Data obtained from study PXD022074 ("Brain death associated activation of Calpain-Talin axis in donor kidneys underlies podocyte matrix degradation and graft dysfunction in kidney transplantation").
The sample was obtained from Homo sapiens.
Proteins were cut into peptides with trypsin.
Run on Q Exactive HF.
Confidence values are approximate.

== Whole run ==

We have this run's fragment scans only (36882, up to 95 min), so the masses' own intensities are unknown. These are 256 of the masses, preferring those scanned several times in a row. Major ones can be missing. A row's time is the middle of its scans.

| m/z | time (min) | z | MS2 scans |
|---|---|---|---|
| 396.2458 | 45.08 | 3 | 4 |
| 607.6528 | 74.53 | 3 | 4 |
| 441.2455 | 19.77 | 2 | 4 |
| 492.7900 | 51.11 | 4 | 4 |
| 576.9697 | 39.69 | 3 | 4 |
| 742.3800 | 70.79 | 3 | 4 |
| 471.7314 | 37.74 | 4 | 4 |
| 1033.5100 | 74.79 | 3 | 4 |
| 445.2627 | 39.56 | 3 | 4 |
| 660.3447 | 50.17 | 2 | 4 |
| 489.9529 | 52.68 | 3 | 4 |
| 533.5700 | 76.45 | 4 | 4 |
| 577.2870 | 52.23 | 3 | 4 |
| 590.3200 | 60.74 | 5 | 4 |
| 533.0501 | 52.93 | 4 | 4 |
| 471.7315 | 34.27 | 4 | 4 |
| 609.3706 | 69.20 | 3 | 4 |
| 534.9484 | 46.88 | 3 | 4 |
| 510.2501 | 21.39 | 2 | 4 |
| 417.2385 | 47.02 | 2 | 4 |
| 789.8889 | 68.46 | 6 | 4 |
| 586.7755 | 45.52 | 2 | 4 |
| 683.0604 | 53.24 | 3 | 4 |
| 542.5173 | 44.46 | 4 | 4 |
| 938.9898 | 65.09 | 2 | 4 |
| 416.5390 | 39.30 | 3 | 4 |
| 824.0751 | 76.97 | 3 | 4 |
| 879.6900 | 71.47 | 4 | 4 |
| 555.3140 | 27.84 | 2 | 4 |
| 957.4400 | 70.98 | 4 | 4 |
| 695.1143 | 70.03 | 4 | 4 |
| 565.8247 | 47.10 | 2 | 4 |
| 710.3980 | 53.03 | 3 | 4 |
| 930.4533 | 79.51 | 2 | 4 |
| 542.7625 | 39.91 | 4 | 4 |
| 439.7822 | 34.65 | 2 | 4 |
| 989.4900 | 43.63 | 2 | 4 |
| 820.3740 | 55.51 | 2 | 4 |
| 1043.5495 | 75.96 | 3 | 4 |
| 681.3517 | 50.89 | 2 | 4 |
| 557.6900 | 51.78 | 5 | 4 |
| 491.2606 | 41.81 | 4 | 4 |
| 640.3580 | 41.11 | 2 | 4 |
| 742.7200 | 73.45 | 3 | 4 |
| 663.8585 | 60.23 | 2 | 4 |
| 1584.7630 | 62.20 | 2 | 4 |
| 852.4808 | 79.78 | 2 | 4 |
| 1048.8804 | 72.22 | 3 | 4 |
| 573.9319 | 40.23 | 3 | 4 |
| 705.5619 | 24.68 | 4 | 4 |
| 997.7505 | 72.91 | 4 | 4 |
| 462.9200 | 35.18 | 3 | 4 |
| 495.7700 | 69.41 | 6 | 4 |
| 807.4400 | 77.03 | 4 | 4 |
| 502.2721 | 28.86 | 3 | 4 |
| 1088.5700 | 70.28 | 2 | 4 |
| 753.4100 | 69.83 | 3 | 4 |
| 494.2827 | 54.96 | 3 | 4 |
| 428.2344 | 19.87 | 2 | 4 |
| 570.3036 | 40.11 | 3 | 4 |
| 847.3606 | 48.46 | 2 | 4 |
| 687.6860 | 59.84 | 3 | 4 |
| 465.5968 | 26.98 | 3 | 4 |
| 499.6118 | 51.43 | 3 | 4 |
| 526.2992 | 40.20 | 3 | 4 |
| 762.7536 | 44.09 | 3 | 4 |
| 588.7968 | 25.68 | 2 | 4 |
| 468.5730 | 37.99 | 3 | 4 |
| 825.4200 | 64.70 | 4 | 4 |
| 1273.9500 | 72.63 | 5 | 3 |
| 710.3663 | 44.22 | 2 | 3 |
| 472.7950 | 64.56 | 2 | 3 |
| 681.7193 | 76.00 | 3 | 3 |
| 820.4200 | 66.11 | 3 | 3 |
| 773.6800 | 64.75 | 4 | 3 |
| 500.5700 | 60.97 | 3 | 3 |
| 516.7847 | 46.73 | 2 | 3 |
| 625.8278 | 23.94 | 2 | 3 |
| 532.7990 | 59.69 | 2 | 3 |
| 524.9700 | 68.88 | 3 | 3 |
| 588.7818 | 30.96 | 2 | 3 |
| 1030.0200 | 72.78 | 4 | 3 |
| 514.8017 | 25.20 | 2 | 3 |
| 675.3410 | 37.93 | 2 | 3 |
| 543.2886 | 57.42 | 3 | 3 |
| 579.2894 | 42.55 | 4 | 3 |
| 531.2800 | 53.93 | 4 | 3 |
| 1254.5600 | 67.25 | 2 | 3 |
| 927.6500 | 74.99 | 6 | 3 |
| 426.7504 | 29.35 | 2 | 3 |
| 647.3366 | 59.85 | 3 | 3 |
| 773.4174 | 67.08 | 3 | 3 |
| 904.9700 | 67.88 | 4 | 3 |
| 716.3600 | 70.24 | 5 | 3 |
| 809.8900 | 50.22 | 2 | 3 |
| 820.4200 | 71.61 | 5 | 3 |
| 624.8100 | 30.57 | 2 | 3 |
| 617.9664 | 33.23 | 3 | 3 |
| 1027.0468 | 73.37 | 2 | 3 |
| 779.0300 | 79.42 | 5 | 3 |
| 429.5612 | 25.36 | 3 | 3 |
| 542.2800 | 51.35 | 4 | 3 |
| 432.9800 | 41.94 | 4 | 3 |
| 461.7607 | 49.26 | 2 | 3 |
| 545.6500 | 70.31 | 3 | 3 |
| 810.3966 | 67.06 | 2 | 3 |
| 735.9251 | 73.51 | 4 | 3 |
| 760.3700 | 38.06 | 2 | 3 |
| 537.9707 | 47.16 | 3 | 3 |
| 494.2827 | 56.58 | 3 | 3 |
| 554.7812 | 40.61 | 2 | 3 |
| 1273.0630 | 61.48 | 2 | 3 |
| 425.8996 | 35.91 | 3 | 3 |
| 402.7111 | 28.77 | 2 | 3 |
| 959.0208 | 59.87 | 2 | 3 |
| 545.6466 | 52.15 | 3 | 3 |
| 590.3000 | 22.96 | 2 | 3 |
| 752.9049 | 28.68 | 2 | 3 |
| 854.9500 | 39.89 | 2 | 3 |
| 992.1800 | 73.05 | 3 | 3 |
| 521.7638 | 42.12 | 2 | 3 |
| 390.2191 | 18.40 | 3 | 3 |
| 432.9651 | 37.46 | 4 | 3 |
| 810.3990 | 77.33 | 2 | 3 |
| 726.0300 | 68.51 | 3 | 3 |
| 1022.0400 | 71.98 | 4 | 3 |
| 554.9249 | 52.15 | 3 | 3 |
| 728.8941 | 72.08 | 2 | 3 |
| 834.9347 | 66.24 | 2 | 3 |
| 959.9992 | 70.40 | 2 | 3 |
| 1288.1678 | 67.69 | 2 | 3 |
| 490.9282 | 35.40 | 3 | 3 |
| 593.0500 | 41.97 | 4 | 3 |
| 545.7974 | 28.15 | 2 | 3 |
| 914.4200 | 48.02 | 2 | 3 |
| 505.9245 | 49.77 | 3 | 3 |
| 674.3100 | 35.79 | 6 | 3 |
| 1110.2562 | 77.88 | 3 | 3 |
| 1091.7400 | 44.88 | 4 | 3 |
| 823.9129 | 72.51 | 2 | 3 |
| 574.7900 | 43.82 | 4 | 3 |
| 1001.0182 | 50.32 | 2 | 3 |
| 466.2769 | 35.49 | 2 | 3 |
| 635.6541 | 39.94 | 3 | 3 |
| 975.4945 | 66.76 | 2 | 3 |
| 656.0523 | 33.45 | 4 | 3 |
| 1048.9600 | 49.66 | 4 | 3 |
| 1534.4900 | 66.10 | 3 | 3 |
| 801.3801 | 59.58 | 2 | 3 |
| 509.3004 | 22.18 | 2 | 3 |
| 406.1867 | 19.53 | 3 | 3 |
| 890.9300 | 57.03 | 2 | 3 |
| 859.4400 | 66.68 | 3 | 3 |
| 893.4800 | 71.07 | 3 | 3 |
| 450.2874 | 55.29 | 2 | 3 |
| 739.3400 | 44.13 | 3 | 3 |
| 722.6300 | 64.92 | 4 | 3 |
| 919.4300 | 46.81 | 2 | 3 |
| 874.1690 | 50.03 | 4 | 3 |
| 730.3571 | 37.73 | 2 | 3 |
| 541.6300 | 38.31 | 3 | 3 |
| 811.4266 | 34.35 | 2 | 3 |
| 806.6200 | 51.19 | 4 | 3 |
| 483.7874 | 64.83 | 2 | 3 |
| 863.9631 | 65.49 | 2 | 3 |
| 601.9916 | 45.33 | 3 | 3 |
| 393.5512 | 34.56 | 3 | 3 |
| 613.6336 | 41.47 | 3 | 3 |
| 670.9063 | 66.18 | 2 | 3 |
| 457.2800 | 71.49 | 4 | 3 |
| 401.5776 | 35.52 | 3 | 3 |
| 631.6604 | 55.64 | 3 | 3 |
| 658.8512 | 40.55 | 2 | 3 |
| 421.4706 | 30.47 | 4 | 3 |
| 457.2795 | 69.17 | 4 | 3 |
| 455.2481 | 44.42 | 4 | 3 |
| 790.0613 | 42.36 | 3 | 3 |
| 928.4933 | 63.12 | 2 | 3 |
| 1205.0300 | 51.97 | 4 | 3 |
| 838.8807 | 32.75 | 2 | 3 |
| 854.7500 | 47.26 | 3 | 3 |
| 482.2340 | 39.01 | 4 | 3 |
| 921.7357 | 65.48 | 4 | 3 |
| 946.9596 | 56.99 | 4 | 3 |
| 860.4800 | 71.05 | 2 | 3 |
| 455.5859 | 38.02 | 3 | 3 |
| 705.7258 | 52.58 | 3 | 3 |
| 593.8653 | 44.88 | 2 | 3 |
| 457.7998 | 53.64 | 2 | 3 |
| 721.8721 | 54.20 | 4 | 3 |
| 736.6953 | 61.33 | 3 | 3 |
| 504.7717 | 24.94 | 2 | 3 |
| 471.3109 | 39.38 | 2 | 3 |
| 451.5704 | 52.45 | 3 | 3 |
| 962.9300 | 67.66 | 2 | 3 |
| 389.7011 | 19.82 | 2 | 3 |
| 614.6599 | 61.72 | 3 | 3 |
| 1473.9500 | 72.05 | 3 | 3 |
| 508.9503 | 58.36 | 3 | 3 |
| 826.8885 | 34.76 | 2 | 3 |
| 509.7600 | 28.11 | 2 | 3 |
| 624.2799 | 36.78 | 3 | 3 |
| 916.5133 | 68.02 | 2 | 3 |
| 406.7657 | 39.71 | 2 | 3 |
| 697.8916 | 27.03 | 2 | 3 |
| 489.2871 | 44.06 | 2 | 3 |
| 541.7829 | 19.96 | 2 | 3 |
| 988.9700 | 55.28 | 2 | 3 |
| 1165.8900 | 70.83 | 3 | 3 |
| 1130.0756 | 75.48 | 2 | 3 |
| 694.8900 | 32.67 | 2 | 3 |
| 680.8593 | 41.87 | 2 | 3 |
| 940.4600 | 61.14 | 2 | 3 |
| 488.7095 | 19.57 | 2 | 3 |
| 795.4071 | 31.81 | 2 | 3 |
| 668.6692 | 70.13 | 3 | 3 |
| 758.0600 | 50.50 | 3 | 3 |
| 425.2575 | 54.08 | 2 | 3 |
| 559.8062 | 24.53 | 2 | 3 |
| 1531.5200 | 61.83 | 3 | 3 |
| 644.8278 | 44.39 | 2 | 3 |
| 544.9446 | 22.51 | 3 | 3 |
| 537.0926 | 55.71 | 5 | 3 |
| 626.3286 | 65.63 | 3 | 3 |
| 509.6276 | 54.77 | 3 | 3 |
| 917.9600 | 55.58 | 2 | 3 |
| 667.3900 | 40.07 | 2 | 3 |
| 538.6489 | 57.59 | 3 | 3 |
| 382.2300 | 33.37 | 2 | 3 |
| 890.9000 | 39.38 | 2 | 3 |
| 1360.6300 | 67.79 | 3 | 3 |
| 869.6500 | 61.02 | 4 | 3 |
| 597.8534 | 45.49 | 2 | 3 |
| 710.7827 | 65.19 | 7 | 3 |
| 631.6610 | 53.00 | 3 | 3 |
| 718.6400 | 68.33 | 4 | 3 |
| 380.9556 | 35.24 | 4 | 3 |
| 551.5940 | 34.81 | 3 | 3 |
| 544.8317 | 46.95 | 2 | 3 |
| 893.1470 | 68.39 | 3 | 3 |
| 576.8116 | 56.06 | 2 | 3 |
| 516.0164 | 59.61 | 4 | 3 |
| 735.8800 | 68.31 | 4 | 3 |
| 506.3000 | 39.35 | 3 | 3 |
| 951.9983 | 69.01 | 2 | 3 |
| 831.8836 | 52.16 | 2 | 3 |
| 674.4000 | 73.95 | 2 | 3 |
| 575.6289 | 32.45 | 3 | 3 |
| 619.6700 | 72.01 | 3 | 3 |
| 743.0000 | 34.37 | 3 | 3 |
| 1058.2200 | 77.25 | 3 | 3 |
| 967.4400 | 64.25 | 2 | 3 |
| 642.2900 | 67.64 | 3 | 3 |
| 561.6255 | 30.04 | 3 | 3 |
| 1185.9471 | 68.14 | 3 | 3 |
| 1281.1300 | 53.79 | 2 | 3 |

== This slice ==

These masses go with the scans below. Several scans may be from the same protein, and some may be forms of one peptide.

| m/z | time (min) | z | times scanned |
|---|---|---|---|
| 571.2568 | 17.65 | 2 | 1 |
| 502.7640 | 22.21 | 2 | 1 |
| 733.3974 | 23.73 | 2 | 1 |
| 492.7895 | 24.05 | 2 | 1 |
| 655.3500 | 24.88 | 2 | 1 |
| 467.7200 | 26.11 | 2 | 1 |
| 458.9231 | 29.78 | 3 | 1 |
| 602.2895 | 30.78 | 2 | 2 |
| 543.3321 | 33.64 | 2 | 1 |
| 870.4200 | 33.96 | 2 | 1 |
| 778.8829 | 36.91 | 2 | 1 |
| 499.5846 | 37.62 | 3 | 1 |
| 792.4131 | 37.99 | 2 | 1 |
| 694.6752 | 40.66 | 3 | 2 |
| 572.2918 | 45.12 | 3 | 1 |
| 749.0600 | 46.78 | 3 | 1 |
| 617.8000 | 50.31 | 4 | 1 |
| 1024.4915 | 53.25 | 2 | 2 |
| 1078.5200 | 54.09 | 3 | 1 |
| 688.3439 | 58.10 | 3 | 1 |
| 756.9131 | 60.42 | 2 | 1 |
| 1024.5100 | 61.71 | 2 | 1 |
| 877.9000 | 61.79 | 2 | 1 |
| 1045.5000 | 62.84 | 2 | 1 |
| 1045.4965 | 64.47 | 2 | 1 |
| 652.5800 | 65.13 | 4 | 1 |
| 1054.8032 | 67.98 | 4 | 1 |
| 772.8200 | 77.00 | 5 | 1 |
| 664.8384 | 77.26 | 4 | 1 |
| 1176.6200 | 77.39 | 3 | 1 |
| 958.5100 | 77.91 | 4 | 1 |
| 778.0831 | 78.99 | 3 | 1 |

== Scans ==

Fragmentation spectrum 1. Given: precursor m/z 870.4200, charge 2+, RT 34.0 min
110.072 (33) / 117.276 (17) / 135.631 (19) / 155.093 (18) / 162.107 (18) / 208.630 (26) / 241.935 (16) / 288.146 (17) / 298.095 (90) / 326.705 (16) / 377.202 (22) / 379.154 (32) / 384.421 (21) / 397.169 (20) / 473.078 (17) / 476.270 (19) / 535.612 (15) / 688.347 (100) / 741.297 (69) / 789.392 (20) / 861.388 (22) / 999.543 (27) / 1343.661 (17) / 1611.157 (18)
Plausible peptides:
1. HC[Carbamidomethyl]VSAGEPITPDVTEK (0.90)
From: Acyl-coenzyme A synthetase ACSM3, mitochondrial (ACSM3, Q53FZ2)
Peak assignments:
m/z 377.202: y3
m/z 476.270: y4
m/z 688.347: y6
m/z 789.392: y7
m/z 1343.661: y13
m/z 298.095: b2
m/z 397.169: b3
m/z 741.297: b7
m/z 379.154: b3-18
m/z 110.072: Imm-H

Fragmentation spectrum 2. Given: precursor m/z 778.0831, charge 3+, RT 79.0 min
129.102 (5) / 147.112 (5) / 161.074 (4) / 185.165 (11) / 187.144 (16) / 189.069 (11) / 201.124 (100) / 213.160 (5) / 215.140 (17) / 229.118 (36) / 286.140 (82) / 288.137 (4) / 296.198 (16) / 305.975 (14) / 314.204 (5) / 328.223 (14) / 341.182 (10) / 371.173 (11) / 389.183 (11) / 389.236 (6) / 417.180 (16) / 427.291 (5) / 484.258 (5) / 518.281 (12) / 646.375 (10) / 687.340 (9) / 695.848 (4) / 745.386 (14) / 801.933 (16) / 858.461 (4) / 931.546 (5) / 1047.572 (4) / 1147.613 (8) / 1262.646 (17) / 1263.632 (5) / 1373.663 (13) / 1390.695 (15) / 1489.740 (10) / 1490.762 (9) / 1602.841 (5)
Plausible peptides:
1. DLGMVTILVQDTDTALKELEK (0.99)
From: Bifunctional epoxide hydrolase 2 (EPHX2, P34913)
Peak assignments:
m/z 147.112: y1
m/z 389.236: y3
m/z 518.281: y4
m/z 646.375: y5
m/z 931.546: y8
m/z 1147.613: y10
m/z 1262.646: y11
m/z 1390.695: y12
m/z 695.848: y12^2
m/z 745.386: y13^2
m/z 1602.841: y14
m/z 801.933: y14^2
m/z 858.461: y15^2
m/z 229.118: b2
m/z 286.140: b3
m/z 417.180: b4
m/z 129.102: y1-18
m/z 1373.663: y12-17
m/z 687.340: y12-17^2
m/z 201.124: a2
m/z 389.183: a4
m/z 161.074: GM-28 internal
m/z 185.165: LV-28 internal
m/z 187.144: TI-28 internal
m/z 189.069: GM internal
m/z 213.160: LV internal
m/z 215.140: TI internal
m/z 288.137: GMV internal
m/z 296.198: VTI-18 internal
m/z 314.204: VTI internal
m/z 328.223: TIL internal
m/z 427.291: VTIL internal

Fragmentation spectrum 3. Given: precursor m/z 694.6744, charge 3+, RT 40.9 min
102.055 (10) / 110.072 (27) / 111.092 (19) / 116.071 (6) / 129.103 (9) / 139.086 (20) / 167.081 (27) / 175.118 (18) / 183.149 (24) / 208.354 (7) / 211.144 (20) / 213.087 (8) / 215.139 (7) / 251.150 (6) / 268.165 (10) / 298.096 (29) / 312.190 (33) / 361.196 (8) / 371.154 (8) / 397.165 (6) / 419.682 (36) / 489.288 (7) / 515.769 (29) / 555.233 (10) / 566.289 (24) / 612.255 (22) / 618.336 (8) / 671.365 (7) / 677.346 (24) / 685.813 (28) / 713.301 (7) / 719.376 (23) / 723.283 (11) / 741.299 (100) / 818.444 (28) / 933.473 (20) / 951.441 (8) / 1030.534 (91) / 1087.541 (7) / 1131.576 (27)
Compared with scan 1, the neutral mass is about 342.18 Da heavier. Shared peaks include that scan's b2, b3 and b7. Moved by the same mass: that scan's y3 to 719.376 (y5 here), y4 to 818.444 (y6 here), y6 to 1030.534 (y8 here), y7 to 1131.576 (y9 here).
Plausible peptides:
1. HC[Carbamidomethyl]VSAGEPITPDVTEKWR (0.99)
From: Acyl-coenzyme A synthetase ACSM3, mitochondrial (ACSM3, Q53FZ2)
Peak assignments:
m/z 175.118: y1
m/z 361.196: y2
m/z 489.288: y3
m/z 618.336: y4
m/z 719.376: y5
m/z 818.444: y6
m/z 933.473: y7
m/z 1030.534: y8
m/z 515.769: y8^2
m/z 1131.576: y9
m/z 566.289: y9^2
m/z 671.365: y11^2
m/z 298.096: b2
m/z 397.165: b3
m/z 555.233: b5
m/z 612.255: b6
m/z 741.299: b7
m/z 371.154: b7^2
m/z 419.682: b8^2
m/z 951.441: b9
m/z 723.283: b7-18
m/z 713.301: a7
m/z 183.149: PI-28 internal
m/z 211.144: PI internal
m/z 213.087: PD internal
m/z 215.139: IT internal
m/z 312.190: PIT internal
m/z 102.055: Imm-E
m/z 110.072: Imm-H

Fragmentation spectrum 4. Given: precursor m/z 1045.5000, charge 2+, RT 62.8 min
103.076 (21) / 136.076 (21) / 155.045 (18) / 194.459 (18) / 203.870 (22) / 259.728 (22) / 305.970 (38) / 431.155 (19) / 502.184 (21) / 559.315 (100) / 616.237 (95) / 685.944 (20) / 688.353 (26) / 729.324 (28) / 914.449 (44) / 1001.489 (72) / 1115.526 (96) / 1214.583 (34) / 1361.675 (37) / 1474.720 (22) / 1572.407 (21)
Plausible peptides:
1. [Acetyl]-VC[Carbamidomethyl]EAGGLFVNSPEEPSLSR (0.90)
From: Bifunctional epoxide hydrolase 2 (EPHX2, P34913)
Peak assignments:
m/z 559.315: y5
m/z 688.353: y6
m/z 914.449: y8
m/z 1001.489: y9
m/z 1115.526: y10
m/z 1214.583: y11
m/z 1361.675: y12
m/z 1474.720: y13
m/z 431.155: b3
m/z 502.184: b4
m/z 616.237: b6
m/z 729.324: b7

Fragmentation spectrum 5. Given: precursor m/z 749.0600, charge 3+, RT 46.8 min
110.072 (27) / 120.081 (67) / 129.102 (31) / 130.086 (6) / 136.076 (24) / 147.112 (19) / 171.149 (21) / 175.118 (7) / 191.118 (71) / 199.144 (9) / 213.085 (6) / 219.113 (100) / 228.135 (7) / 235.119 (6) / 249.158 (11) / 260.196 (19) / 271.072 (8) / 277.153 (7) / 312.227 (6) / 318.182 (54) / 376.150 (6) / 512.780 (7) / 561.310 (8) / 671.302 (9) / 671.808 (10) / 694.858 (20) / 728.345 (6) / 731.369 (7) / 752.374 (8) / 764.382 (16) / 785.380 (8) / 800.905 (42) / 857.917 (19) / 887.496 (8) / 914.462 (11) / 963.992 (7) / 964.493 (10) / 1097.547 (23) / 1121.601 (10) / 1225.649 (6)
Plausible peptides:
1. AFVVLNPDYKSHDQEQLIK via the M+1 peak (0.99)
From: Acyl-coenzyme A synthetase ACSM3, mitochondrial (ACSM3, Q53FZ2)
Peak assignments:
m/z 147.112: y1
m/z 260.196: y2
m/z 1097.547: y9
m/z 1225.649: y10
m/z 694.858: y11^2
m/z 752.374: y12^2
m/z 800.905: y13^2
m/z 857.917: y14^2
m/z 914.462: y15^2
m/z 963.992: y16^2
m/z 219.113: b2
m/z 318.182: b3
m/z 129.102: y1-18
m/z 130.086: y1-17
m/z 191.118: a2
m/z 171.149: VV-28 internal
m/z 199.144: VV internal
m/z 213.085: PD internal
m/z 228.135: LN internal
m/z 312.227: VVL internal
m/z 376.150: PDY internal
m/z 110.072: Imm-H
m/z 120.081: Imm-F
m/z 136.076: Imm-Y
m/z 964.493: y16^2 iso1

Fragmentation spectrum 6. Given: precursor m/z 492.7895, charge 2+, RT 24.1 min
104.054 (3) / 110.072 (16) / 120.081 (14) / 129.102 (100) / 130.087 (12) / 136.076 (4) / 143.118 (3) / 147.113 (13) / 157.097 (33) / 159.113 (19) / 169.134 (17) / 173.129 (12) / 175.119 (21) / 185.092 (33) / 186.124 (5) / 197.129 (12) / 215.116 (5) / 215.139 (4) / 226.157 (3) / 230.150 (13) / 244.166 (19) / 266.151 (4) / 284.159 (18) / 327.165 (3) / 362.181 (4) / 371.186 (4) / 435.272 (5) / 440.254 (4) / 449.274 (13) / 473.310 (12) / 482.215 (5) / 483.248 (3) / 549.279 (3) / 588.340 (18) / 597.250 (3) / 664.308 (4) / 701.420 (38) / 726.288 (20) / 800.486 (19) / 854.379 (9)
Plausible peptides:
1. SPVLDTKPK (0.99)
From: Chloride channel CLIC-like protein 1 (CLCC1, Q96S66)
Peak assignments:
m/z 147.113: y1
m/z 244.166: y2
m/z 473.310: y4
m/z 588.340: y5
m/z 701.420: y6
m/z 800.486: y7
m/z 449.274: y8^2
m/z 185.092: b2
m/z 284.159: b3
m/z 129.102: y1-18
m/z 130.087: y1-17
m/z 226.157: y2-18
m/z 266.151: b3-18
m/z 157.097: a2
m/z 169.134: PV-28 internal
m/z 197.129: PV internal
m/z 230.150: TK internal

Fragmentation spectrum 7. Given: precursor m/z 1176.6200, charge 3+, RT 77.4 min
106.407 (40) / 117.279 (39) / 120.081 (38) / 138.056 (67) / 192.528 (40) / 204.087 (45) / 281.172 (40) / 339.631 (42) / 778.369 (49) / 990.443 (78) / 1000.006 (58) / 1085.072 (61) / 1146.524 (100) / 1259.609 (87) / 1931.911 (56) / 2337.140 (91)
Plausible peptides:
1. VSALEVEWHLLAHPSITDVAVIGVPDMTWGQR via the M+1 peak (0.60)
From: Malonate--CoA ligase ACSF3, mitochondrial (ACSF3, Q4G176), if the peptide is right
Peak assignments:
m/z 778.369: y6
m/z 990.443: y8
m/z 1146.524: y10
m/z 1259.609: y11
m/z 1000.006: b18^2
m/z 1085.072: b20^2

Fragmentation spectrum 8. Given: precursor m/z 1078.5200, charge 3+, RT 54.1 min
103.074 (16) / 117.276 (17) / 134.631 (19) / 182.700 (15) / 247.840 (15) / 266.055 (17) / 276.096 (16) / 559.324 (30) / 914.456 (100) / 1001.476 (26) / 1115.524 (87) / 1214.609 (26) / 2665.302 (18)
Plausible peptides:
1. ASDESVLSMHKVC[Carbamidomethyl]EAGGLFVNSPEEPSLSR via the M+1 peak (0.60)
From: Bifunctional epoxide hydrolase 2 (EPHX2, P34913), if the peptide is right
Peak assignments:
m/z 559.324: y5
m/z 914.456: y8
m/z 1001.476: y9
m/z 1115.524: y10
m/z 1214.609: y11

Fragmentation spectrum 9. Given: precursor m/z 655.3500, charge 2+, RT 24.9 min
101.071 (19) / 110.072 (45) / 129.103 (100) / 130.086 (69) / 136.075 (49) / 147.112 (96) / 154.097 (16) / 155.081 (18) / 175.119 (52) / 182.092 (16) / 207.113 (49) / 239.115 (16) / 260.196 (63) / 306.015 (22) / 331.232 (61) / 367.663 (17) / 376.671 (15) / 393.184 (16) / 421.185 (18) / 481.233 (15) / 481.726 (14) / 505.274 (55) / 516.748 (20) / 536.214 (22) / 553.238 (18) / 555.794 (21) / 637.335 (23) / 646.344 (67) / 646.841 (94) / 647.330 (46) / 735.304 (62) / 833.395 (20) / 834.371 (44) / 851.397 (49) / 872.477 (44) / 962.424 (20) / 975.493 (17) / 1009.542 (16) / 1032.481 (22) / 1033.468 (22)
Plausible peptides:
1. QATHDQAVQALK (0.99)
From: Beta-2-syntrophin (SNTB2, Q13425)
Peak assignments:
m/z 147.112: y1
m/z 260.196: y2
m/z 331.232: y3
m/z 872.477: y8
m/z 1009.542: y9
m/z 505.274: y9^2
m/z 555.794: y10^2
m/z 553.238: b5
m/z 376.671: b7^2
m/z 851.397: b8
m/z 129.103: y1-18
m/z 130.086: y1-17
m/z 182.092: b2-18
m/z 421.185: b4-17
m/z 536.214: b5-17
m/z 735.304: b7-17
m/z 367.663: b7-18^2
m/z 833.395: b8-18
m/z 834.371: b8-17
m/z 962.424: b9-17
m/z 481.233: b9-18^2
m/z 481.726: b9-17^2
m/z 1032.481: b10-18
m/z 1033.468: b10-17
m/z 516.748: b10-18^2
m/z 101.071: a1
m/z 646.344: precursor-18^2
m/z 646.841: precursor-17^2
m/z 239.115: TH internal
m/z 110.072: Imm-H

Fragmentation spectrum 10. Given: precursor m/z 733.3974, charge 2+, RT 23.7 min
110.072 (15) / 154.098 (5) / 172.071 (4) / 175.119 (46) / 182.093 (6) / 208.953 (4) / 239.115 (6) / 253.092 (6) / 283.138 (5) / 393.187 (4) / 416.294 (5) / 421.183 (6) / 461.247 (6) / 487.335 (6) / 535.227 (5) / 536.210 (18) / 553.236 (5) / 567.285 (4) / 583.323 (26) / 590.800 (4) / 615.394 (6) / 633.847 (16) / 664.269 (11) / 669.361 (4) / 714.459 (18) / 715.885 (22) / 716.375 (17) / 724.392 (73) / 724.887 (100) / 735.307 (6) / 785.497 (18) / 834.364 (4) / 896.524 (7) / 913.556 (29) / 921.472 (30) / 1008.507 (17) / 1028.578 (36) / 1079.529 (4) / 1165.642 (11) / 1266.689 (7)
Compared with scan 9, this peptide measures about 156.09 Da heavier. Shared peaks include scan 9's b5. Shifted by that mass, divided by the ion's charge: that scan's y2 to 416.294 (y3 here), y3 to 487.335 (y4 here), y8 to 1028.578 (y9 here), y9 to 1165.642 (y10 here), y9^2 to 583.323 (y10^2 here).
Plausible peptides:
1. QATHDQAVQALKR (0.99)
From: Beta-2-syntrophin (SNTB2, Q13425)
Peak assignments:
m/z 175.119: y1
m/z 416.294: y3
m/z 487.335: y4
m/z 615.394: y5
m/z 714.459: y6
m/z 785.497: y7
m/z 913.556: y8
m/z 1028.578: y9
m/z 1165.642: y10
m/z 583.323: y10^2
m/z 1266.689: y11
m/z 633.847: y11^2
m/z 669.361: y12^2
m/z 553.236: b5
m/z 896.524: y8-17
m/z 182.093: b2-18
m/z 283.138: b3-18
m/z 421.183: b4-17
m/z 535.227: b5-18
m/z 536.210: b5-17
m/z 664.269: b6-17
m/z 735.307: b7-17
m/z 834.364: b8-17
m/z 724.392: precursor-18^2
m/z 724.887: precursor-17^2
m/z 239.115: TH internal
m/z 253.092: HD internal
m/z 110.072: Imm-H

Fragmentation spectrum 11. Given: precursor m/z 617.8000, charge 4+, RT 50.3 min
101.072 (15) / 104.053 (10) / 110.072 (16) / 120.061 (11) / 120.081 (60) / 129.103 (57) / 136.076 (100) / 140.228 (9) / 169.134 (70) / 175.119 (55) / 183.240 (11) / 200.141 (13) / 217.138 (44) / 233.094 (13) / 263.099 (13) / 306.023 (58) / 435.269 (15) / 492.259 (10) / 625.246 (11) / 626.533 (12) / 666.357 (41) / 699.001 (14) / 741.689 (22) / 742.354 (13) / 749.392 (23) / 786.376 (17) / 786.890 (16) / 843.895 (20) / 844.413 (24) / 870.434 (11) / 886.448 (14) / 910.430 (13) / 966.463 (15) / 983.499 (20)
Plausible peptides:
1. LMEYYDRHFTQPHAQDFLR via the M+1 peak (0.85)
From: Malonate--CoA ligase ACSF3, mitochondrial (ACSF3, Q4G176)
Peak assignments:
m/z 175.119: y1
m/z 435.269: y3
m/z 749.392: y6
m/z 886.448: y7
m/z 983.499: y8
m/z 492.259: y8^2
m/z 741.689: y17^3
m/z 966.463: y8-17
m/z 217.138: a2
m/z 263.099: DF internal
m/z 101.072: Imm-Q
m/z 104.053: Imm-M
m/z 110.072: Imm-H
m/z 120.081: Imm-F
m/z 136.076: Imm-Y

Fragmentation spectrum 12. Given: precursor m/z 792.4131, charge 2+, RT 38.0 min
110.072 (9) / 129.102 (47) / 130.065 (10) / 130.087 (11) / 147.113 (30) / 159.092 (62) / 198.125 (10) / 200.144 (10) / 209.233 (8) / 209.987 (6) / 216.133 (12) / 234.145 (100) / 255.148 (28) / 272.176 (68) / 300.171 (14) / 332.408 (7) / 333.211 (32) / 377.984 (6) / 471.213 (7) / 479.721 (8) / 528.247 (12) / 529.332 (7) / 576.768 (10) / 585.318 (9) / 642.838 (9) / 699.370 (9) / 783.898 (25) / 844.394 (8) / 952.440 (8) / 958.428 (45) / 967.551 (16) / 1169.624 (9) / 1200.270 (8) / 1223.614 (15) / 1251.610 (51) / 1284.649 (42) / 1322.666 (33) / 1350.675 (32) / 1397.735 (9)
Plausible peptides:
1. WLDSDARNPPVVSK (0.99)
From: Bifunctional epoxide hydrolase 2 (EPHX2, P34913)
Peak assignments:
m/z 147.113: y1
m/z 234.145: y2
m/z 333.211: y3
m/z 529.332: y5
m/z 1169.624: y11
m/z 585.318: y11^2
m/z 1284.649: y12
m/z 1397.735: y13
m/z 699.370: y13^2
m/z 300.171: b2
m/z 844.394: b7
m/z 958.428: b8
m/z 479.721: b8^2
m/z 528.247: b9^2
m/z 576.768: b10^2
m/z 1251.610: b11
m/z 1350.675: b12
m/z 129.102: y1-18
m/z 130.087: y1-17
m/z 216.133: y2-18
m/z 471.213: b8-17^2
m/z 272.176: a2
m/z 1223.614: a11
m/z 783.898: precursor-17^2
m/z 159.092: Imm-W

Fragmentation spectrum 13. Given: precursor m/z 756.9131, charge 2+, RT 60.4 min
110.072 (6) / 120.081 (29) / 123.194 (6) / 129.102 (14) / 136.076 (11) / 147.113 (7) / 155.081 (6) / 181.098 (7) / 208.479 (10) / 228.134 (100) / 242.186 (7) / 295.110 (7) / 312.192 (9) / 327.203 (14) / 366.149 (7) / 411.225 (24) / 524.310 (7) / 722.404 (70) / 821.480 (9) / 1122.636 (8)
Plausible peptides:
1. INVFM[Oxidation]AVPTIYTK (0.99)
From: Malonate--CoA ligase ACSF3, mitochondrial (ACSF3, Q4G176)
Peak assignments:
m/z 147.113: y1
m/z 411.225: y3
m/z 524.310: y4
m/z 722.404: y6
m/z 821.480: y7
m/z 228.134: b2
m/z 327.203: b3
m/z 129.102: y1-18
m/z 295.110: FM[Oxidation] internal
m/z 312.192: PTI internal
m/z 366.149: FM[Oxidation]A internal
m/z 120.081: Imm-F
m/z 136.076: Imm-Y

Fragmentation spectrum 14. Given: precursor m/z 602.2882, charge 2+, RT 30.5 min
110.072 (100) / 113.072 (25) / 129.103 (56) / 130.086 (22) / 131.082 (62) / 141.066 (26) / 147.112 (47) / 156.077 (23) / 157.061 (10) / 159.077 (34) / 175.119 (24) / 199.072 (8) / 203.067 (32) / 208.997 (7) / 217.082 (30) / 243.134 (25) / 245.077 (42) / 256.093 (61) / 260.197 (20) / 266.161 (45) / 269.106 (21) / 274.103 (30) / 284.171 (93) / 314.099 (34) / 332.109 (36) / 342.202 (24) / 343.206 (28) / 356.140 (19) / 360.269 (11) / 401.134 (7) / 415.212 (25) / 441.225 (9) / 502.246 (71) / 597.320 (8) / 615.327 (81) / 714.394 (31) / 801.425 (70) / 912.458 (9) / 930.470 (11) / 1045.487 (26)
Plausible peptides:
1. ASDESVLSMHK (0.99)
From: Bifunctional epoxide hydrolase 2 (EPHX2, P34913)
Peak assignments:
m/z 147.112: y1
m/z 284.171: y2
m/z 415.212: y3
m/z 502.246: y4
m/z 615.327: y5
m/z 714.394: y6
m/z 801.425: y7
m/z 930.470: y8
m/z 1045.487: y9
m/z 159.077: b2
m/z 274.103: b3
m/z 129.103: y1-18
m/z 130.086: y1-17
m/z 266.161: y2-18
m/z 597.320: y5-18
m/z 912.458: y8-18
m/z 141.066: b2-18
m/z 256.093: b3-18
m/z 131.082: a2
m/z 199.072: ES-18 internal
m/z 203.067: SD internal
m/z 217.082: ES internal
m/z 245.077: DE internal
m/z 269.106: MH internal
m/z 314.099: SDE-18 internal
m/z 332.109: SDE internal
m/z 356.140: SMH internal
m/z 110.072: Imm-H

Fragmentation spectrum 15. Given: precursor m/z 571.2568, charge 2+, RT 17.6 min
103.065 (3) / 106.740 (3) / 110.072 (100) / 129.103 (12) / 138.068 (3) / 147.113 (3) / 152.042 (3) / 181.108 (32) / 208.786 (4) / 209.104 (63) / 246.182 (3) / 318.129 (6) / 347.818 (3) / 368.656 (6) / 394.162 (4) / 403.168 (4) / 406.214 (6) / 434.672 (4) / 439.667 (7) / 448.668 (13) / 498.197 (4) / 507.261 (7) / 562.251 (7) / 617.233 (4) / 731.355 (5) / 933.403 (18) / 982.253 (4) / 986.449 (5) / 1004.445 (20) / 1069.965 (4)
Plausible peptides:
1. HASDSHTC[Carbamidomethyl]VK (0.99)
From: Acyl-coenzyme A synthetase ACSM3, mitochondrial (ACSM3, Q53FZ2)
Peak assignments:
m/z 147.113: y1
m/z 246.182: y2
m/z 406.214: y3
m/z 507.261: y4
m/z 731.355: y6
m/z 933.403: y8
m/z 1004.445: y9
m/z 209.104: b2
m/z 498.197: b5
m/z 318.129: b6^2
m/z 368.656: b7^2
m/z 448.668: b8^2
m/z 129.103: y1-18
m/z 986.449: y9-18
m/z 439.667: b8-18^2
m/z 181.108: a2
m/z 562.251: precursor-18^2
m/z 110.072: Imm-H

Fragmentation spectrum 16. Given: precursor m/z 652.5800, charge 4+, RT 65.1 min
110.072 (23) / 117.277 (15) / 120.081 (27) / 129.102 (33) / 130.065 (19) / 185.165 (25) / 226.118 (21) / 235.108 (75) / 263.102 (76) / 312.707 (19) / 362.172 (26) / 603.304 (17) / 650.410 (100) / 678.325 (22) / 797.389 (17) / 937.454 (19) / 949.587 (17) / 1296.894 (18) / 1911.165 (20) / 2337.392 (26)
Plausible peptides:
1. DFVLVPQMSQHMEDWIPHLKR via the M+1 peak (0.80)
2. DFVLVPQ[Deamidated]MSQHMEDWIPHLKR (0.05)
3. DFVLVPQMSQ[Deamidated]HMEDWIPHLKR (0.05)
A deamidated peptide is hard to tell from a heavier isotope of the unmodified one.
From: Bifunctional epoxide hydrolase 2 (EPHX2, P34913)
Peak assignments, taking the likeliest candidate:
m/z 650.410: y5
m/z 949.587: y7
m/z 603.304: y14^3
m/z 678.325: y16^3
m/z 263.102: b2
m/z 362.172: b3
m/z 235.108: a2
m/z 226.118: PQ internal
m/z 110.072: Imm-H
m/z 120.081: Imm-F

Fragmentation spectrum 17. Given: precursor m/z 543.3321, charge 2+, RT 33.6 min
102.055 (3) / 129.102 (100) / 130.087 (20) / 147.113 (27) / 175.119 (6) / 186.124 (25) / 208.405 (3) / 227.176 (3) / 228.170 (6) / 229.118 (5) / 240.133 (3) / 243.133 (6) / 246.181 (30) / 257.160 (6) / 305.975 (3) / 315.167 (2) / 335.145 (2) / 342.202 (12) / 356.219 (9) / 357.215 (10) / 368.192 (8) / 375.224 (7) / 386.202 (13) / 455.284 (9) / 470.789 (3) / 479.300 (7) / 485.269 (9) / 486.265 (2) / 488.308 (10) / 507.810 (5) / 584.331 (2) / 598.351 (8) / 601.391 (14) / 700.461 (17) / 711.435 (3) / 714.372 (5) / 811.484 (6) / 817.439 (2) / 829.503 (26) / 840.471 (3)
Plausible peptides:
1. AGKEVLLEVK (0.99)
From: Beta-2-syntrophin (SNTB2, Q13425) (or a close relative)
Peak assignments:
m/z 147.113: y1
m/z 246.181: y2
m/z 375.224: y3
m/z 488.308: y4
m/z 601.391: y5
m/z 700.461: y6
m/z 829.503: y7
m/z 479.300: y8^2
m/z 507.810: y9^2
m/z 257.160: b3
m/z 386.202: b4
m/z 485.269: b5
m/z 598.351: b6
m/z 711.435: b7
m/z 356.219: b7^2
m/z 840.471: b8
m/z 129.102: y1-18
m/z 130.087: y1-17
m/z 228.170: y2-18
m/z 357.215: y3-18
m/z 811.484: y7-18
m/z 470.789: y8-17^2
m/z 240.133: b3-17
m/z 368.192: b4-18
m/z 186.124: GK internal
m/z 227.176: LL internal
m/z 229.118: EV internal
m/z 243.133: LE internal
m/z 315.167: GKE internal
m/z 342.202: EVL internal
m/z 455.284: EVLL internal
m/z 102.055: Imm-E

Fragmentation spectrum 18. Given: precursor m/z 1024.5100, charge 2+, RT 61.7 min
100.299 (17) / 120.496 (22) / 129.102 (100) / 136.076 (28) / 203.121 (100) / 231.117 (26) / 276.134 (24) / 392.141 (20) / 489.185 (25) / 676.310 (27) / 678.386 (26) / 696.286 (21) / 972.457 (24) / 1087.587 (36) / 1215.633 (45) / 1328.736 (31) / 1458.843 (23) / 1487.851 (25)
Plausible peptides:
1. MVTEEEIQFYVQQFKK via the M+1 peak (0.90)
From: Bifunctional epoxide hydrolase 2 (EPHX2, P34913)
Peak assignments:
m/z 678.386: y5
m/z 1087.587: y8
m/z 1215.633: y9
m/z 1328.736: y10
m/z 231.117: b2
m/z 129.102: y1-18
m/z 203.121: a2
m/z 276.134: QF internal
m/z 136.076: Imm-Y

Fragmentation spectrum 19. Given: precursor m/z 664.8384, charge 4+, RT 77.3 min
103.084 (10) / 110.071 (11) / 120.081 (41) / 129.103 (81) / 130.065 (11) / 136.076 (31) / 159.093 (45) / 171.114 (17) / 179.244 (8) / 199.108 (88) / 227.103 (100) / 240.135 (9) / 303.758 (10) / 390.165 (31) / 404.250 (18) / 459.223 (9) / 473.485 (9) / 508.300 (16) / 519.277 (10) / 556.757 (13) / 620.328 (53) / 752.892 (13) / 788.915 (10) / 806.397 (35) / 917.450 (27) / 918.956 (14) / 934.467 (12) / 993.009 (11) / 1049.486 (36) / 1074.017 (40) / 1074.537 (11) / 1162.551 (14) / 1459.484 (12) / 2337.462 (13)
Plausible peptides:
1. LGIPEYFNFAKDVLDQWTDKEK (0.99)
From: Acyl-coenzyme A synthetase ACSM3, mitochondrial (ACSM3, Q53FZ2)
Peak assignments:
m/z 404.250: y3
m/z 519.277: y4
m/z 620.328: y5
m/z 806.397: y6
m/z 1049.486: y8
m/z 1162.551: y9
m/z 752.892: y12^2
m/z 918.956: y15^2
m/z 1074.017: y17^2
m/z 171.114: b2
m/z 934.467: b8
m/z 129.103: y1-18
m/z 459.223: y7-17^2
m/z 917.450: b8-17
m/z 199.108: PE-28 internal
m/z 227.103: PE internal
m/z 390.165: PEY internal
m/z 120.081: Imm-F
m/z 136.076: Imm-Y
m/z 159.093: Imm-W

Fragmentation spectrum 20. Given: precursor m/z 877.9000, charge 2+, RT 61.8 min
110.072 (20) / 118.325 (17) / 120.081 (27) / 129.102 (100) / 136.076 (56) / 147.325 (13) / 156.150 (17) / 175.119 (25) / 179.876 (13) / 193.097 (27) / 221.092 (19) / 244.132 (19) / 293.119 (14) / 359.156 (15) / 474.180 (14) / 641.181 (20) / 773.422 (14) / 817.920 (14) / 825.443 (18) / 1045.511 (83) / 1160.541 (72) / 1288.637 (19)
Plausible peptides:
1. GYMDKDGYFWFVAR (0.90)
From: Acyl-coenzyme A synthetase ACSM3, mitochondrial (ACSM3, Q53FZ2)
Peak assignments:
m/z 175.119: y1
m/z 825.443: y6
m/z 1045.511: y8
m/z 1160.541: y9
m/z 1288.637: y10
m/z 221.092: b2
m/z 193.097: a2
m/z 359.156: DKD internal
m/z 120.081: Imm-F
m/z 136.076: Imm-Y

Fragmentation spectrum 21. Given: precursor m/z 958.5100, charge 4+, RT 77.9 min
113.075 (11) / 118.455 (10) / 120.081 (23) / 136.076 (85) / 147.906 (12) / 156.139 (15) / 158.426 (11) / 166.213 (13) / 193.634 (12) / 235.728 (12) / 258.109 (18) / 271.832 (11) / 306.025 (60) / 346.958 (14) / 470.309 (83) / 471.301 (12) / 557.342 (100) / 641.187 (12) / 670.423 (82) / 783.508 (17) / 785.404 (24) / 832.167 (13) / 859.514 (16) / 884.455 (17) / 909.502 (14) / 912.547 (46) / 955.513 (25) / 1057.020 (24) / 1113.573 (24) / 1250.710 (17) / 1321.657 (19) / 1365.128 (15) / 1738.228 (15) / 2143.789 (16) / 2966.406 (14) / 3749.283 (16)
Plausible peptides:
1. KHPAAQLEYVIC[Carbamidomethyl]DSQSSVVLASQEYLELLSPVVR via the M+2 peak (0.55)
From: Malonate--CoA ligase ACSF3, mitochondrial (ACSF3, Q4G176), if the peptide is right
Peak assignments:
m/z 470.309: y4
m/z 557.342: y5
m/z 670.423: y6
m/z 783.508: y7
m/z 912.547: y8
m/z 1250.710: b11
m/z 1057.020: b19^2
m/z 1113.573: b20^2
m/z 258.109: QE internal
m/z 136.076: Imm-Y

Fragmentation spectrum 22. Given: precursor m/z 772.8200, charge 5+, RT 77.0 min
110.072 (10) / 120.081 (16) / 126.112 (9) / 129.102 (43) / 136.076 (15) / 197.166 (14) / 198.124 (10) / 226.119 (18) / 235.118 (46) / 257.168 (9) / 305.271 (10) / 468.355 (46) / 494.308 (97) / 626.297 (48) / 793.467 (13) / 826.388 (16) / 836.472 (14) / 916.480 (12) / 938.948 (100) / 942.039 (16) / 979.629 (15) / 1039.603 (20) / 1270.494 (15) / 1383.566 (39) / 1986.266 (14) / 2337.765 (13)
Plausible peptides:
1. KILIPALMVTAEKDFVLVPQMSQHMEDWIPHLK via the M+2 peak (0.60)
From: Bifunctional epoxide hydrolase 2 (EPHX2, P34913), if the peptide is right
Peak assignments:
m/z 494.308: y4
m/z 793.467: y6
m/z 826.388: y13^2
m/z 938.948: y15^2
m/z 626.297: y15^3
m/z 468.355: b4
m/z 979.629: b9
m/z 942.039: b17^2
m/z 129.102: y1-18
m/z 198.124: PQ-28 internal
m/z 226.119: PQ internal
m/z 235.118: PH internal
m/z 110.072: Imm-H
m/z 120.081: Imm-F

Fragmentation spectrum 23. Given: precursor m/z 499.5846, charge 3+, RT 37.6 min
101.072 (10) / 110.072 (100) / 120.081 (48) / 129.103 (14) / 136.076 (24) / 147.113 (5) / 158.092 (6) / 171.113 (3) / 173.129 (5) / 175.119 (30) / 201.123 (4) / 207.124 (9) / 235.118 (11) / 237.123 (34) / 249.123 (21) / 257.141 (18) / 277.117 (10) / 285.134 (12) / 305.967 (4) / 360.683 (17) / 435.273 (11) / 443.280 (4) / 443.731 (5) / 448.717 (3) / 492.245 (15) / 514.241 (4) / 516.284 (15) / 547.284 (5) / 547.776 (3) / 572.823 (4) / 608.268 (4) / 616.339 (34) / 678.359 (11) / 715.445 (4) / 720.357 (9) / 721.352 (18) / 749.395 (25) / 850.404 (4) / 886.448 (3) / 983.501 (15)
Plausible peptides:
1. HFTQPHAQDFLR (0.99)
From: Malonate--CoA ligase ACSF3, mitochondrial (ACSF3, Q4G176)
Peak assignments:
m/z 175.119: y1
m/z 435.273: y3
m/z 678.359: y5
m/z 749.395: y6
m/z 886.448: y7
m/z 443.731: y7^2
m/z 983.501: y8
m/z 285.134: b2
m/z 514.241: b4
m/z 158.092: y1-17
m/z 547.284: y9-18^2
m/z 547.776: y9-17^2
m/z 257.141: a2
m/z 207.124: PH-28 internal
m/z 235.118: PH internal
m/z 249.123: FT internal
m/z 101.072: Imm-Q
m/z 110.072: Imm-H
m/z 120.081: Imm-F

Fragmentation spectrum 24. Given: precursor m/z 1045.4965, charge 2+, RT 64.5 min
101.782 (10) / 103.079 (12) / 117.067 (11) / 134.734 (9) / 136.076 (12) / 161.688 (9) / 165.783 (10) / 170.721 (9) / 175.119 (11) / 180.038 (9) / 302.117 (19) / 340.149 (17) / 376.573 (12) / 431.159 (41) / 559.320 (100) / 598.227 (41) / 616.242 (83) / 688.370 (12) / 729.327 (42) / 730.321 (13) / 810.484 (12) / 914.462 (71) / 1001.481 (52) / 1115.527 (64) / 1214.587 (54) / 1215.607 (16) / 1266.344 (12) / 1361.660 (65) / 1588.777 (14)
The same precursor as scan 4, but 2 min later. Shared peaks include that scan's b6, b7, y5, y8, y9, y10, y11 and y12.
Plausible peptides:
1. [Acetyl]-VC[Carbamidomethyl]EAGGLFVNSPEEPSLSR (0.90)
From: Bifunctional epoxide hydrolase 2 (EPHX2, P34913)
Peak assignments:
m/z 175.119: y1
m/z 559.320: y5
m/z 688.370: y6
m/z 914.462: y8
m/z 1001.481: y9
m/z 1115.527: y10
m/z 1214.587: y11
m/z 1361.660: y12
m/z 1588.777: y15
m/z 302.117: b2
m/z 431.159: b3
m/z 616.242: b6
m/z 729.327: b7
m/z 598.227: b6-18

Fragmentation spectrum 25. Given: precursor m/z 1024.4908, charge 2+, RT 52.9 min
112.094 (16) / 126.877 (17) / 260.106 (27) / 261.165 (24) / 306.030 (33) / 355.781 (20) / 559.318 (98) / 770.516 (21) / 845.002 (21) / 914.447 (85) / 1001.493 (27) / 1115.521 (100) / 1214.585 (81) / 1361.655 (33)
Relative to scan 24, this peptide measures about 42.01 Da lighter. Shared peaks include that scan's y5, y8, y9, y10, y11 and y12. Shifted by that mass: scan 24's b2 to 260.106.
Plausible peptides:
1. VC[Carbamidomethyl]EAGGLFVNSPEEPSLSR (0.90)
From: Bifunctional epoxide hydrolase 2 (EPHX2, P34913)
Peak assignments:
m/z 559.318: y5
m/z 914.447: y8
m/z 1001.493: y9
m/z 1115.521: y10
m/z 1214.585: y11
m/z 1361.655: y12
m/z 260.106: b2

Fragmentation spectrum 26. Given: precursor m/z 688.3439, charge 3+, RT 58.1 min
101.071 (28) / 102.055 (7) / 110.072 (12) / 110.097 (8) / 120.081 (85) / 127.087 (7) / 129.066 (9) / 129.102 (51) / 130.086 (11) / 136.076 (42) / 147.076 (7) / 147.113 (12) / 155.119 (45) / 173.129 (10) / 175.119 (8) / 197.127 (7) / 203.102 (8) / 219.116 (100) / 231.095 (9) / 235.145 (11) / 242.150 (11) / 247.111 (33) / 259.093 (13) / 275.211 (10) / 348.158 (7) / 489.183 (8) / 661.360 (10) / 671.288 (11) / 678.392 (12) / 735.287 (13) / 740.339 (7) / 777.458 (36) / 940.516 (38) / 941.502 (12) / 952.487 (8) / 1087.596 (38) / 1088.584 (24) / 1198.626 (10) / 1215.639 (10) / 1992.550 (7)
Plausible peptides:
1. M[Oxidation]VTEEEIQFYVQQFKK (0.99)
From: Bifunctional epoxide hydrolase 2 (EPHX2, P34913)
Peak assignments:
m/z 147.113: y1
m/z 275.211: y2
m/z 678.392: y5
m/z 777.458: y6
m/z 940.516: y7
m/z 1087.596: y8
m/z 1215.639: y9
m/z 247.111: b2
m/z 348.158: b3
m/z 735.287: b6
m/z 129.102: y1-18
m/z 130.086: y1-17
m/z 661.360: y5-17
m/z 1198.626: y9-17
m/z 671.288: b6-64
m/z 219.116: a2
m/z 203.102: TE-28 internal
m/z 231.095: TE internal
m/z 242.150: IQ internal
m/z 259.093: EE internal
m/z 489.183: TEEE internal
m/z 101.071: Imm-Q
m/z 102.055: Imm-E
m/z 120.081: Imm-F
m/z 136.076: Imm-Y

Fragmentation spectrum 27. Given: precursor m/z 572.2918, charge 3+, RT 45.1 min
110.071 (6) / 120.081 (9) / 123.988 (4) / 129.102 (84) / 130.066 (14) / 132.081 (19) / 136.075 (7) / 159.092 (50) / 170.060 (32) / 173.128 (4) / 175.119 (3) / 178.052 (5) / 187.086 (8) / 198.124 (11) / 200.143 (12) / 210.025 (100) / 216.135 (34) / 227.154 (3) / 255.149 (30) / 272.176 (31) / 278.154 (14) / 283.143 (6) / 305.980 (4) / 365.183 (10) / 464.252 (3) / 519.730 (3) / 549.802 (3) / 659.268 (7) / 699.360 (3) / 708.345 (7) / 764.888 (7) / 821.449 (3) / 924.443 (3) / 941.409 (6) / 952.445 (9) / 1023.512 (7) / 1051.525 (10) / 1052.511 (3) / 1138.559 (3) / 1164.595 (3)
Against scan 12, this peptide measures about 131.04 Da heavier. Shifted by that mass, divided by the ion's charge: scan 12's y1 to 278.154 (y2 here), y2 to 365.183 (y3 here), y3 to 464.252 (y4 here), y13^2 to 764.888 (y14^2 here).
Plausible peptides:
1. WLDSDARNPPVVSKM (0.90)
From: Bifunctional epoxide hydrolase 2 (EPHX2, P34913)
Peak assignments:
m/z 278.154: y2
m/z 365.183: y3
m/z 464.252: y4
m/z 549.802: y10^2
m/z 708.345: y13^2
m/z 764.888: y14^2
m/z 941.409: b8-17
m/z 519.730: b9-17^2
m/z 272.176: a2
m/z 159.092: Imm-W

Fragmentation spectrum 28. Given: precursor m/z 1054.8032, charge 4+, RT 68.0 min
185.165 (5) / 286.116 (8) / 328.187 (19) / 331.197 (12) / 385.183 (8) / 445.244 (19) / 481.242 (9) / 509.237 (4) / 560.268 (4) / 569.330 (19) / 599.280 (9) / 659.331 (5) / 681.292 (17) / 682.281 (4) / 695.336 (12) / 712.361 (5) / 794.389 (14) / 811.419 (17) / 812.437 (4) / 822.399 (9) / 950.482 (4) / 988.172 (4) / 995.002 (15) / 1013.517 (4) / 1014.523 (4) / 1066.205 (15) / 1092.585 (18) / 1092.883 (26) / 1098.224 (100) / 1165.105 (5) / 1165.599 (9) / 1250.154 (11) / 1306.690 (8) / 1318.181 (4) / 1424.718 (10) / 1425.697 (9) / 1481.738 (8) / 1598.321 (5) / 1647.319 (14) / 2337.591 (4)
Plausible peptides:
1. IVDVNGNVLPPGQEGDIGIQVLPNRPFGLFTHYVDNPSK (0.90)
From: Acyl-coenzyme A synthetase ACSM3, mitochondrial (ACSM3, Q53FZ2)
Peak assignments:
m/z 331.197: y3
m/z 445.244: y4
m/z 560.268: y5
m/z 659.331: y6
m/z 822.399: y7
m/z 995.002: y17^2
m/z 1165.105: y20^2
m/z 1250.154: y22^2
m/z 1306.690: y23^2
m/z 1014.523: y27^3
m/z 1598.321: y29^2
m/z 1098.224: y30^3
m/z 328.187: b3
m/z 712.361: b7
m/z 811.419: b8
m/z 1092.585: y19-17^2
m/z 695.336: b7-17
m/z 794.389: b8-17
m/z 185.165: a2
m/z 286.116: NGN internal
m/z 385.183: VNGN internal
m/z 509.237: PPGQE internal
m/z 1165.599: y20^2 iso1

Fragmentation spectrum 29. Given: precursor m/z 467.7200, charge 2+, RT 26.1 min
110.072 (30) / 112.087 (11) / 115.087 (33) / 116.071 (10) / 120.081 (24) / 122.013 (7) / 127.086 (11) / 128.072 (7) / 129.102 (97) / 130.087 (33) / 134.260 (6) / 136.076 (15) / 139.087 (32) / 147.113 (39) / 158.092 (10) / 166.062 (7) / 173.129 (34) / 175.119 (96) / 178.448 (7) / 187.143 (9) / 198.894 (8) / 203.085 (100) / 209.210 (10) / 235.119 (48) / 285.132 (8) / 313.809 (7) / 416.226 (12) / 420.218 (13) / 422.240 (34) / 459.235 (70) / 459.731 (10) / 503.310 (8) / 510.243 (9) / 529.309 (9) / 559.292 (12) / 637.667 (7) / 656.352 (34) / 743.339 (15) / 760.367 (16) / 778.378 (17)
Plausible peptides: unknown

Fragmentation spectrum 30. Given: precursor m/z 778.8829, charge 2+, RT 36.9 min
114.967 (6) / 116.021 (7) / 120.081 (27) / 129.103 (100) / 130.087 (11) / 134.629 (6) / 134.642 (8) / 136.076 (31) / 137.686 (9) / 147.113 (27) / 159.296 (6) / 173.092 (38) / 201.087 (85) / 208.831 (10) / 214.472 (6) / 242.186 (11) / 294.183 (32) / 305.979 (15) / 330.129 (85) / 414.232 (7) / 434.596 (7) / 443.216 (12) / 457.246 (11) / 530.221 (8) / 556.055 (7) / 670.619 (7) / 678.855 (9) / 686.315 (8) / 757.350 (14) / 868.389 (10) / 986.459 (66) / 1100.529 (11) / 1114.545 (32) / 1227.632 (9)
Plausible peptides:
1. AEELKTQANDYFK (0.99)
From: Serine/threonine-protein phosphatase 5 (PPP5C, P53041)
Peak assignments:
m/z 147.113: y1
m/z 294.183: y2
m/z 457.246: y3
m/z 686.315: y5
m/z 757.350: y6
m/z 986.459: y8
m/z 1114.545: y9
m/z 1227.632: y10
m/z 678.855: y11^2
m/z 201.087: b2
m/z 330.129: b3
m/z 443.216: b4
m/z 1100.529: b10
m/z 129.103: y1-18
m/z 130.087: y1-17
m/z 868.389: y7-17
m/z 173.092: a2
m/z 242.186: LK internal
m/z 120.081: Imm-F
m/z 136.076: Imm-Y

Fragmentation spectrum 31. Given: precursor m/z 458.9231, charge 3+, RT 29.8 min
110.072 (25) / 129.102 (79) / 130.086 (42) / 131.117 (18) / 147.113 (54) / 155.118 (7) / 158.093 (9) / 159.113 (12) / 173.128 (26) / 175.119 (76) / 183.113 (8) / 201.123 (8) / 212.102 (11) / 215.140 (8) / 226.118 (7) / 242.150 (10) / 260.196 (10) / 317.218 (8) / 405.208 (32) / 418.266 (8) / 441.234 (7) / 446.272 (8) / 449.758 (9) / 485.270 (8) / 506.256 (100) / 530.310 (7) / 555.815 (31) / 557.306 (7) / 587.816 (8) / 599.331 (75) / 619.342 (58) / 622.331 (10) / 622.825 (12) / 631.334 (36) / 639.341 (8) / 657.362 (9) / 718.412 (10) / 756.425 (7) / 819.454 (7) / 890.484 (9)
Plausible peptides:
1. LQDKATVLTTER (0.99)
From: Pre-mRNA-processing factor 19 (PRPF19, Q9UMS4)
Peak assignments:
m/z 175.119: y1
m/z 405.208: y3
m/z 506.256: y4
m/z 619.342: y5
m/z 718.412: y6
m/z 819.454: y7
m/z 890.484: y8
m/z 631.334: y11^2
m/z 242.150: b2
m/z 485.270: b4
m/z 657.362: b6
m/z 756.425: b7
m/z 158.093: y1-17
m/z 622.331: y11-18^2
m/z 622.825: y11-17^2
m/z 639.341: b6-18
m/z 173.128: TV-28 internal
m/z 183.113: TV-18 internal
m/z 201.123: TV internal
m/z 215.140: LT internal

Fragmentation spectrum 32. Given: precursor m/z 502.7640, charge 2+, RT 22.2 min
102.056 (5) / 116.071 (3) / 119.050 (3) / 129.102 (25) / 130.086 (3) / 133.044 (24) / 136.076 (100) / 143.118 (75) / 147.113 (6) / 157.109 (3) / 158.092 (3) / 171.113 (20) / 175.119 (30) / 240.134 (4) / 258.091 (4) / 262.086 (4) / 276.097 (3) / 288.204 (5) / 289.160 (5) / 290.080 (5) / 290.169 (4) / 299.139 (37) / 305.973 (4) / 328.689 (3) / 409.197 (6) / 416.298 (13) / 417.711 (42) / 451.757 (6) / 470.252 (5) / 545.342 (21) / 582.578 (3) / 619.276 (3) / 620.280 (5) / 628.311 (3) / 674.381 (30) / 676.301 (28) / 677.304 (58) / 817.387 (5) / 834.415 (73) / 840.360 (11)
Plausible peptides:
1. AVC[Carbamidomethyl]EEKIR (0.99)
From: Malonate--CoA ligase ACSF3, mitochondrial (ACSF3, Q4G176)
Peak assignments:
m/z 175.119: y1
m/z 288.204: y2
m/z 416.298: y3
m/z 545.342: y4
m/z 674.381: y5
m/z 834.415: y6
m/z 417.711: y6^2
m/z 171.113: b2
m/z 157.109: y1-18
m/z 158.092: y1-17
m/z 328.689: y5-18^2
m/z 817.387: y6-17
m/z 409.197: y6-17^2
m/z 143.118: a2
m/z 262.086: C[Carbamidomethyl]E-28 internal
m/z 290.080: C[Carbamidomethyl]E internal
m/z 102.056: Imm-E
m/z 133.044: Imm-C(cam)

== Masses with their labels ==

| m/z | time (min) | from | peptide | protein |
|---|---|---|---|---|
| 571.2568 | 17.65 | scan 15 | HASDSHTC[Carbamidomethyl]VK | ACSM3 |
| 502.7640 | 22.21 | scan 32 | AVC[Carbamidomethyl]EEKIR | ACSF3 |
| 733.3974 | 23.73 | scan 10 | QATHDQAVQALKR | SNTB2 |
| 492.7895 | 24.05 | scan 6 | SPVLDTKPK | CLCC1 |
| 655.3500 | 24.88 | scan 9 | QATHDQAVQALK | SNTB2 |
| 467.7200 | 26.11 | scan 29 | unlabelled | - |
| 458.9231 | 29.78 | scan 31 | LQDKATVLTTER | PRPF19 |
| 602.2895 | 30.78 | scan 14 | ASDESVLSMHK | EPHX2 |
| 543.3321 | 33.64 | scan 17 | AGKEVLLEVK | SNTB2 (or a close relative) |
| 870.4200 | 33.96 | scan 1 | HC[Carbamidomethyl]VSAGEPITPDVTEK | ACSM3 |
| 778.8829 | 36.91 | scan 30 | AEELKTQANDYFK | PPP5C |
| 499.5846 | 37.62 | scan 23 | HFTQPHAQDFLR | ACSF3 |
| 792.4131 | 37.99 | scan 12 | WLDSDARNPPVVSK | EPHX2 |
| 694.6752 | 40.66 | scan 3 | HC[Carbamidomethyl]VSAGEPITPDVTEKWR | ACSM3 |
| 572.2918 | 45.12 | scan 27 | WLDSDARNPPVVSKM | EPHX2 |
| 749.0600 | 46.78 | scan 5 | AFVVLNPDYKSHDQEQLIK via the M+1 peak | ACSM3 |
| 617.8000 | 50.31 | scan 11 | LMEYYDRHFTQPHAQDFLR via the M+1 peak | ACSF3 |
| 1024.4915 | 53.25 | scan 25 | VC[Carbamidomethyl]EAGGLFVNSPEEPSLSR | EPHX2 |
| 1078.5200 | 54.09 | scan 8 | ASDESVLSMHKVC[Carbamidomethyl]EAGGLFVNSPEEPSLSR via the M+1 peak (uncertain) | EPHX2, if the peptide is right |
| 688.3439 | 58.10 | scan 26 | M[Oxidation]VTEEEIQFYVQQFKK | EPHX2 |
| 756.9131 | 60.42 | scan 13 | INVFM[Oxidation]AVPTIYTK | ACSF3 |
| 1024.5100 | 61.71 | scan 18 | MVTEEEIQFYVQQFKK via the M+1 peak | EPHX2 |
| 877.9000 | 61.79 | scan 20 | GYMDKDGYFWFVAR | ACSM3 |
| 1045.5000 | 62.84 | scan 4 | [Acetyl]-VC[Carbamidomethyl]EAGGLFVNSPEEPSLSR | EPHX2 |
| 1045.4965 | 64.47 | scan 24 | [Acetyl]-VC[Carbamidomethyl]EAGGLFVNSPEEPSLSR | EPHX2 |
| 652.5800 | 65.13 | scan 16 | DFVLVPQMSQHMEDWIPHLKR via the M+1 peak (uncertain) | EPHX2 |
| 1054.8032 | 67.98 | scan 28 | IVDVNGNVLPPGQEGDIGIQVLPNRPFGLFTHYVDNPSK | ACSM3 |
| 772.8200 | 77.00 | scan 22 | KILIPALMVTAEKDFVLVPQMSQHMEDWIPHLK via the M+2 peak (uncertain) | EPHX2, if the peptide is right |
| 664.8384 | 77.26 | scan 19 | LGIPEYFNFAKDVLDQWTDKEK | ACSM3 |
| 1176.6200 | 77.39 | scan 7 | VSALEVEWHLLAHPSITDVAVIGVPDMTWGQR via the M+1 peak (uncertain) | ACSF3, if the peptide is right |
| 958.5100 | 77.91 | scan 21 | KHPAAQLEYVIC[Carbamidomethyl]DSQSSVVLASQEYLELLSPVVR via the M+2 peak (uncertain) | ACSF3, if the peptide is right |
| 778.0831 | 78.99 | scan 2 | DLGMVTILVQDTDTALKELEK | EPHX2 |

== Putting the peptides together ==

- Scans 1, 3, 5, 15, 19, 20 and 28: 7 peptides of Acyl-coenzyme A synthetase ACSM3, mitochondrial (ACSM3, Q53FZ2). These scans cover residues 52-73, 214-223, 348-365, 409-447, 463-476 and 522-540 of its 586 residues.
- Scans 2, 4, 12, 14, 16, 18, 24, 25, 26 and 27: 7 peptides of Bifunctional epoxide hydrolase 2 (EPHX2, P34913). These scans cover residues 195-215, 411-456, 496-516 and 541-555 of its 555 residues. Scans 8 and 22 may belong here too.
- Scans 9, 10 and 17: 3 peptides of Beta-2-syntrophin (SNTB2, Q13425). These scans cover residues 173-195 of its 540 residues. 1 of the peptides could also come from a close relative.
- Scans 11, 13, 23 and 32: 4 peptides of Malonate--CoA ligase ACSF3, mitochondrial (ACSF3, Q4G176). These scans cover residues 287-326 of its 576 residues. Scans 7 and 21 may belong here too.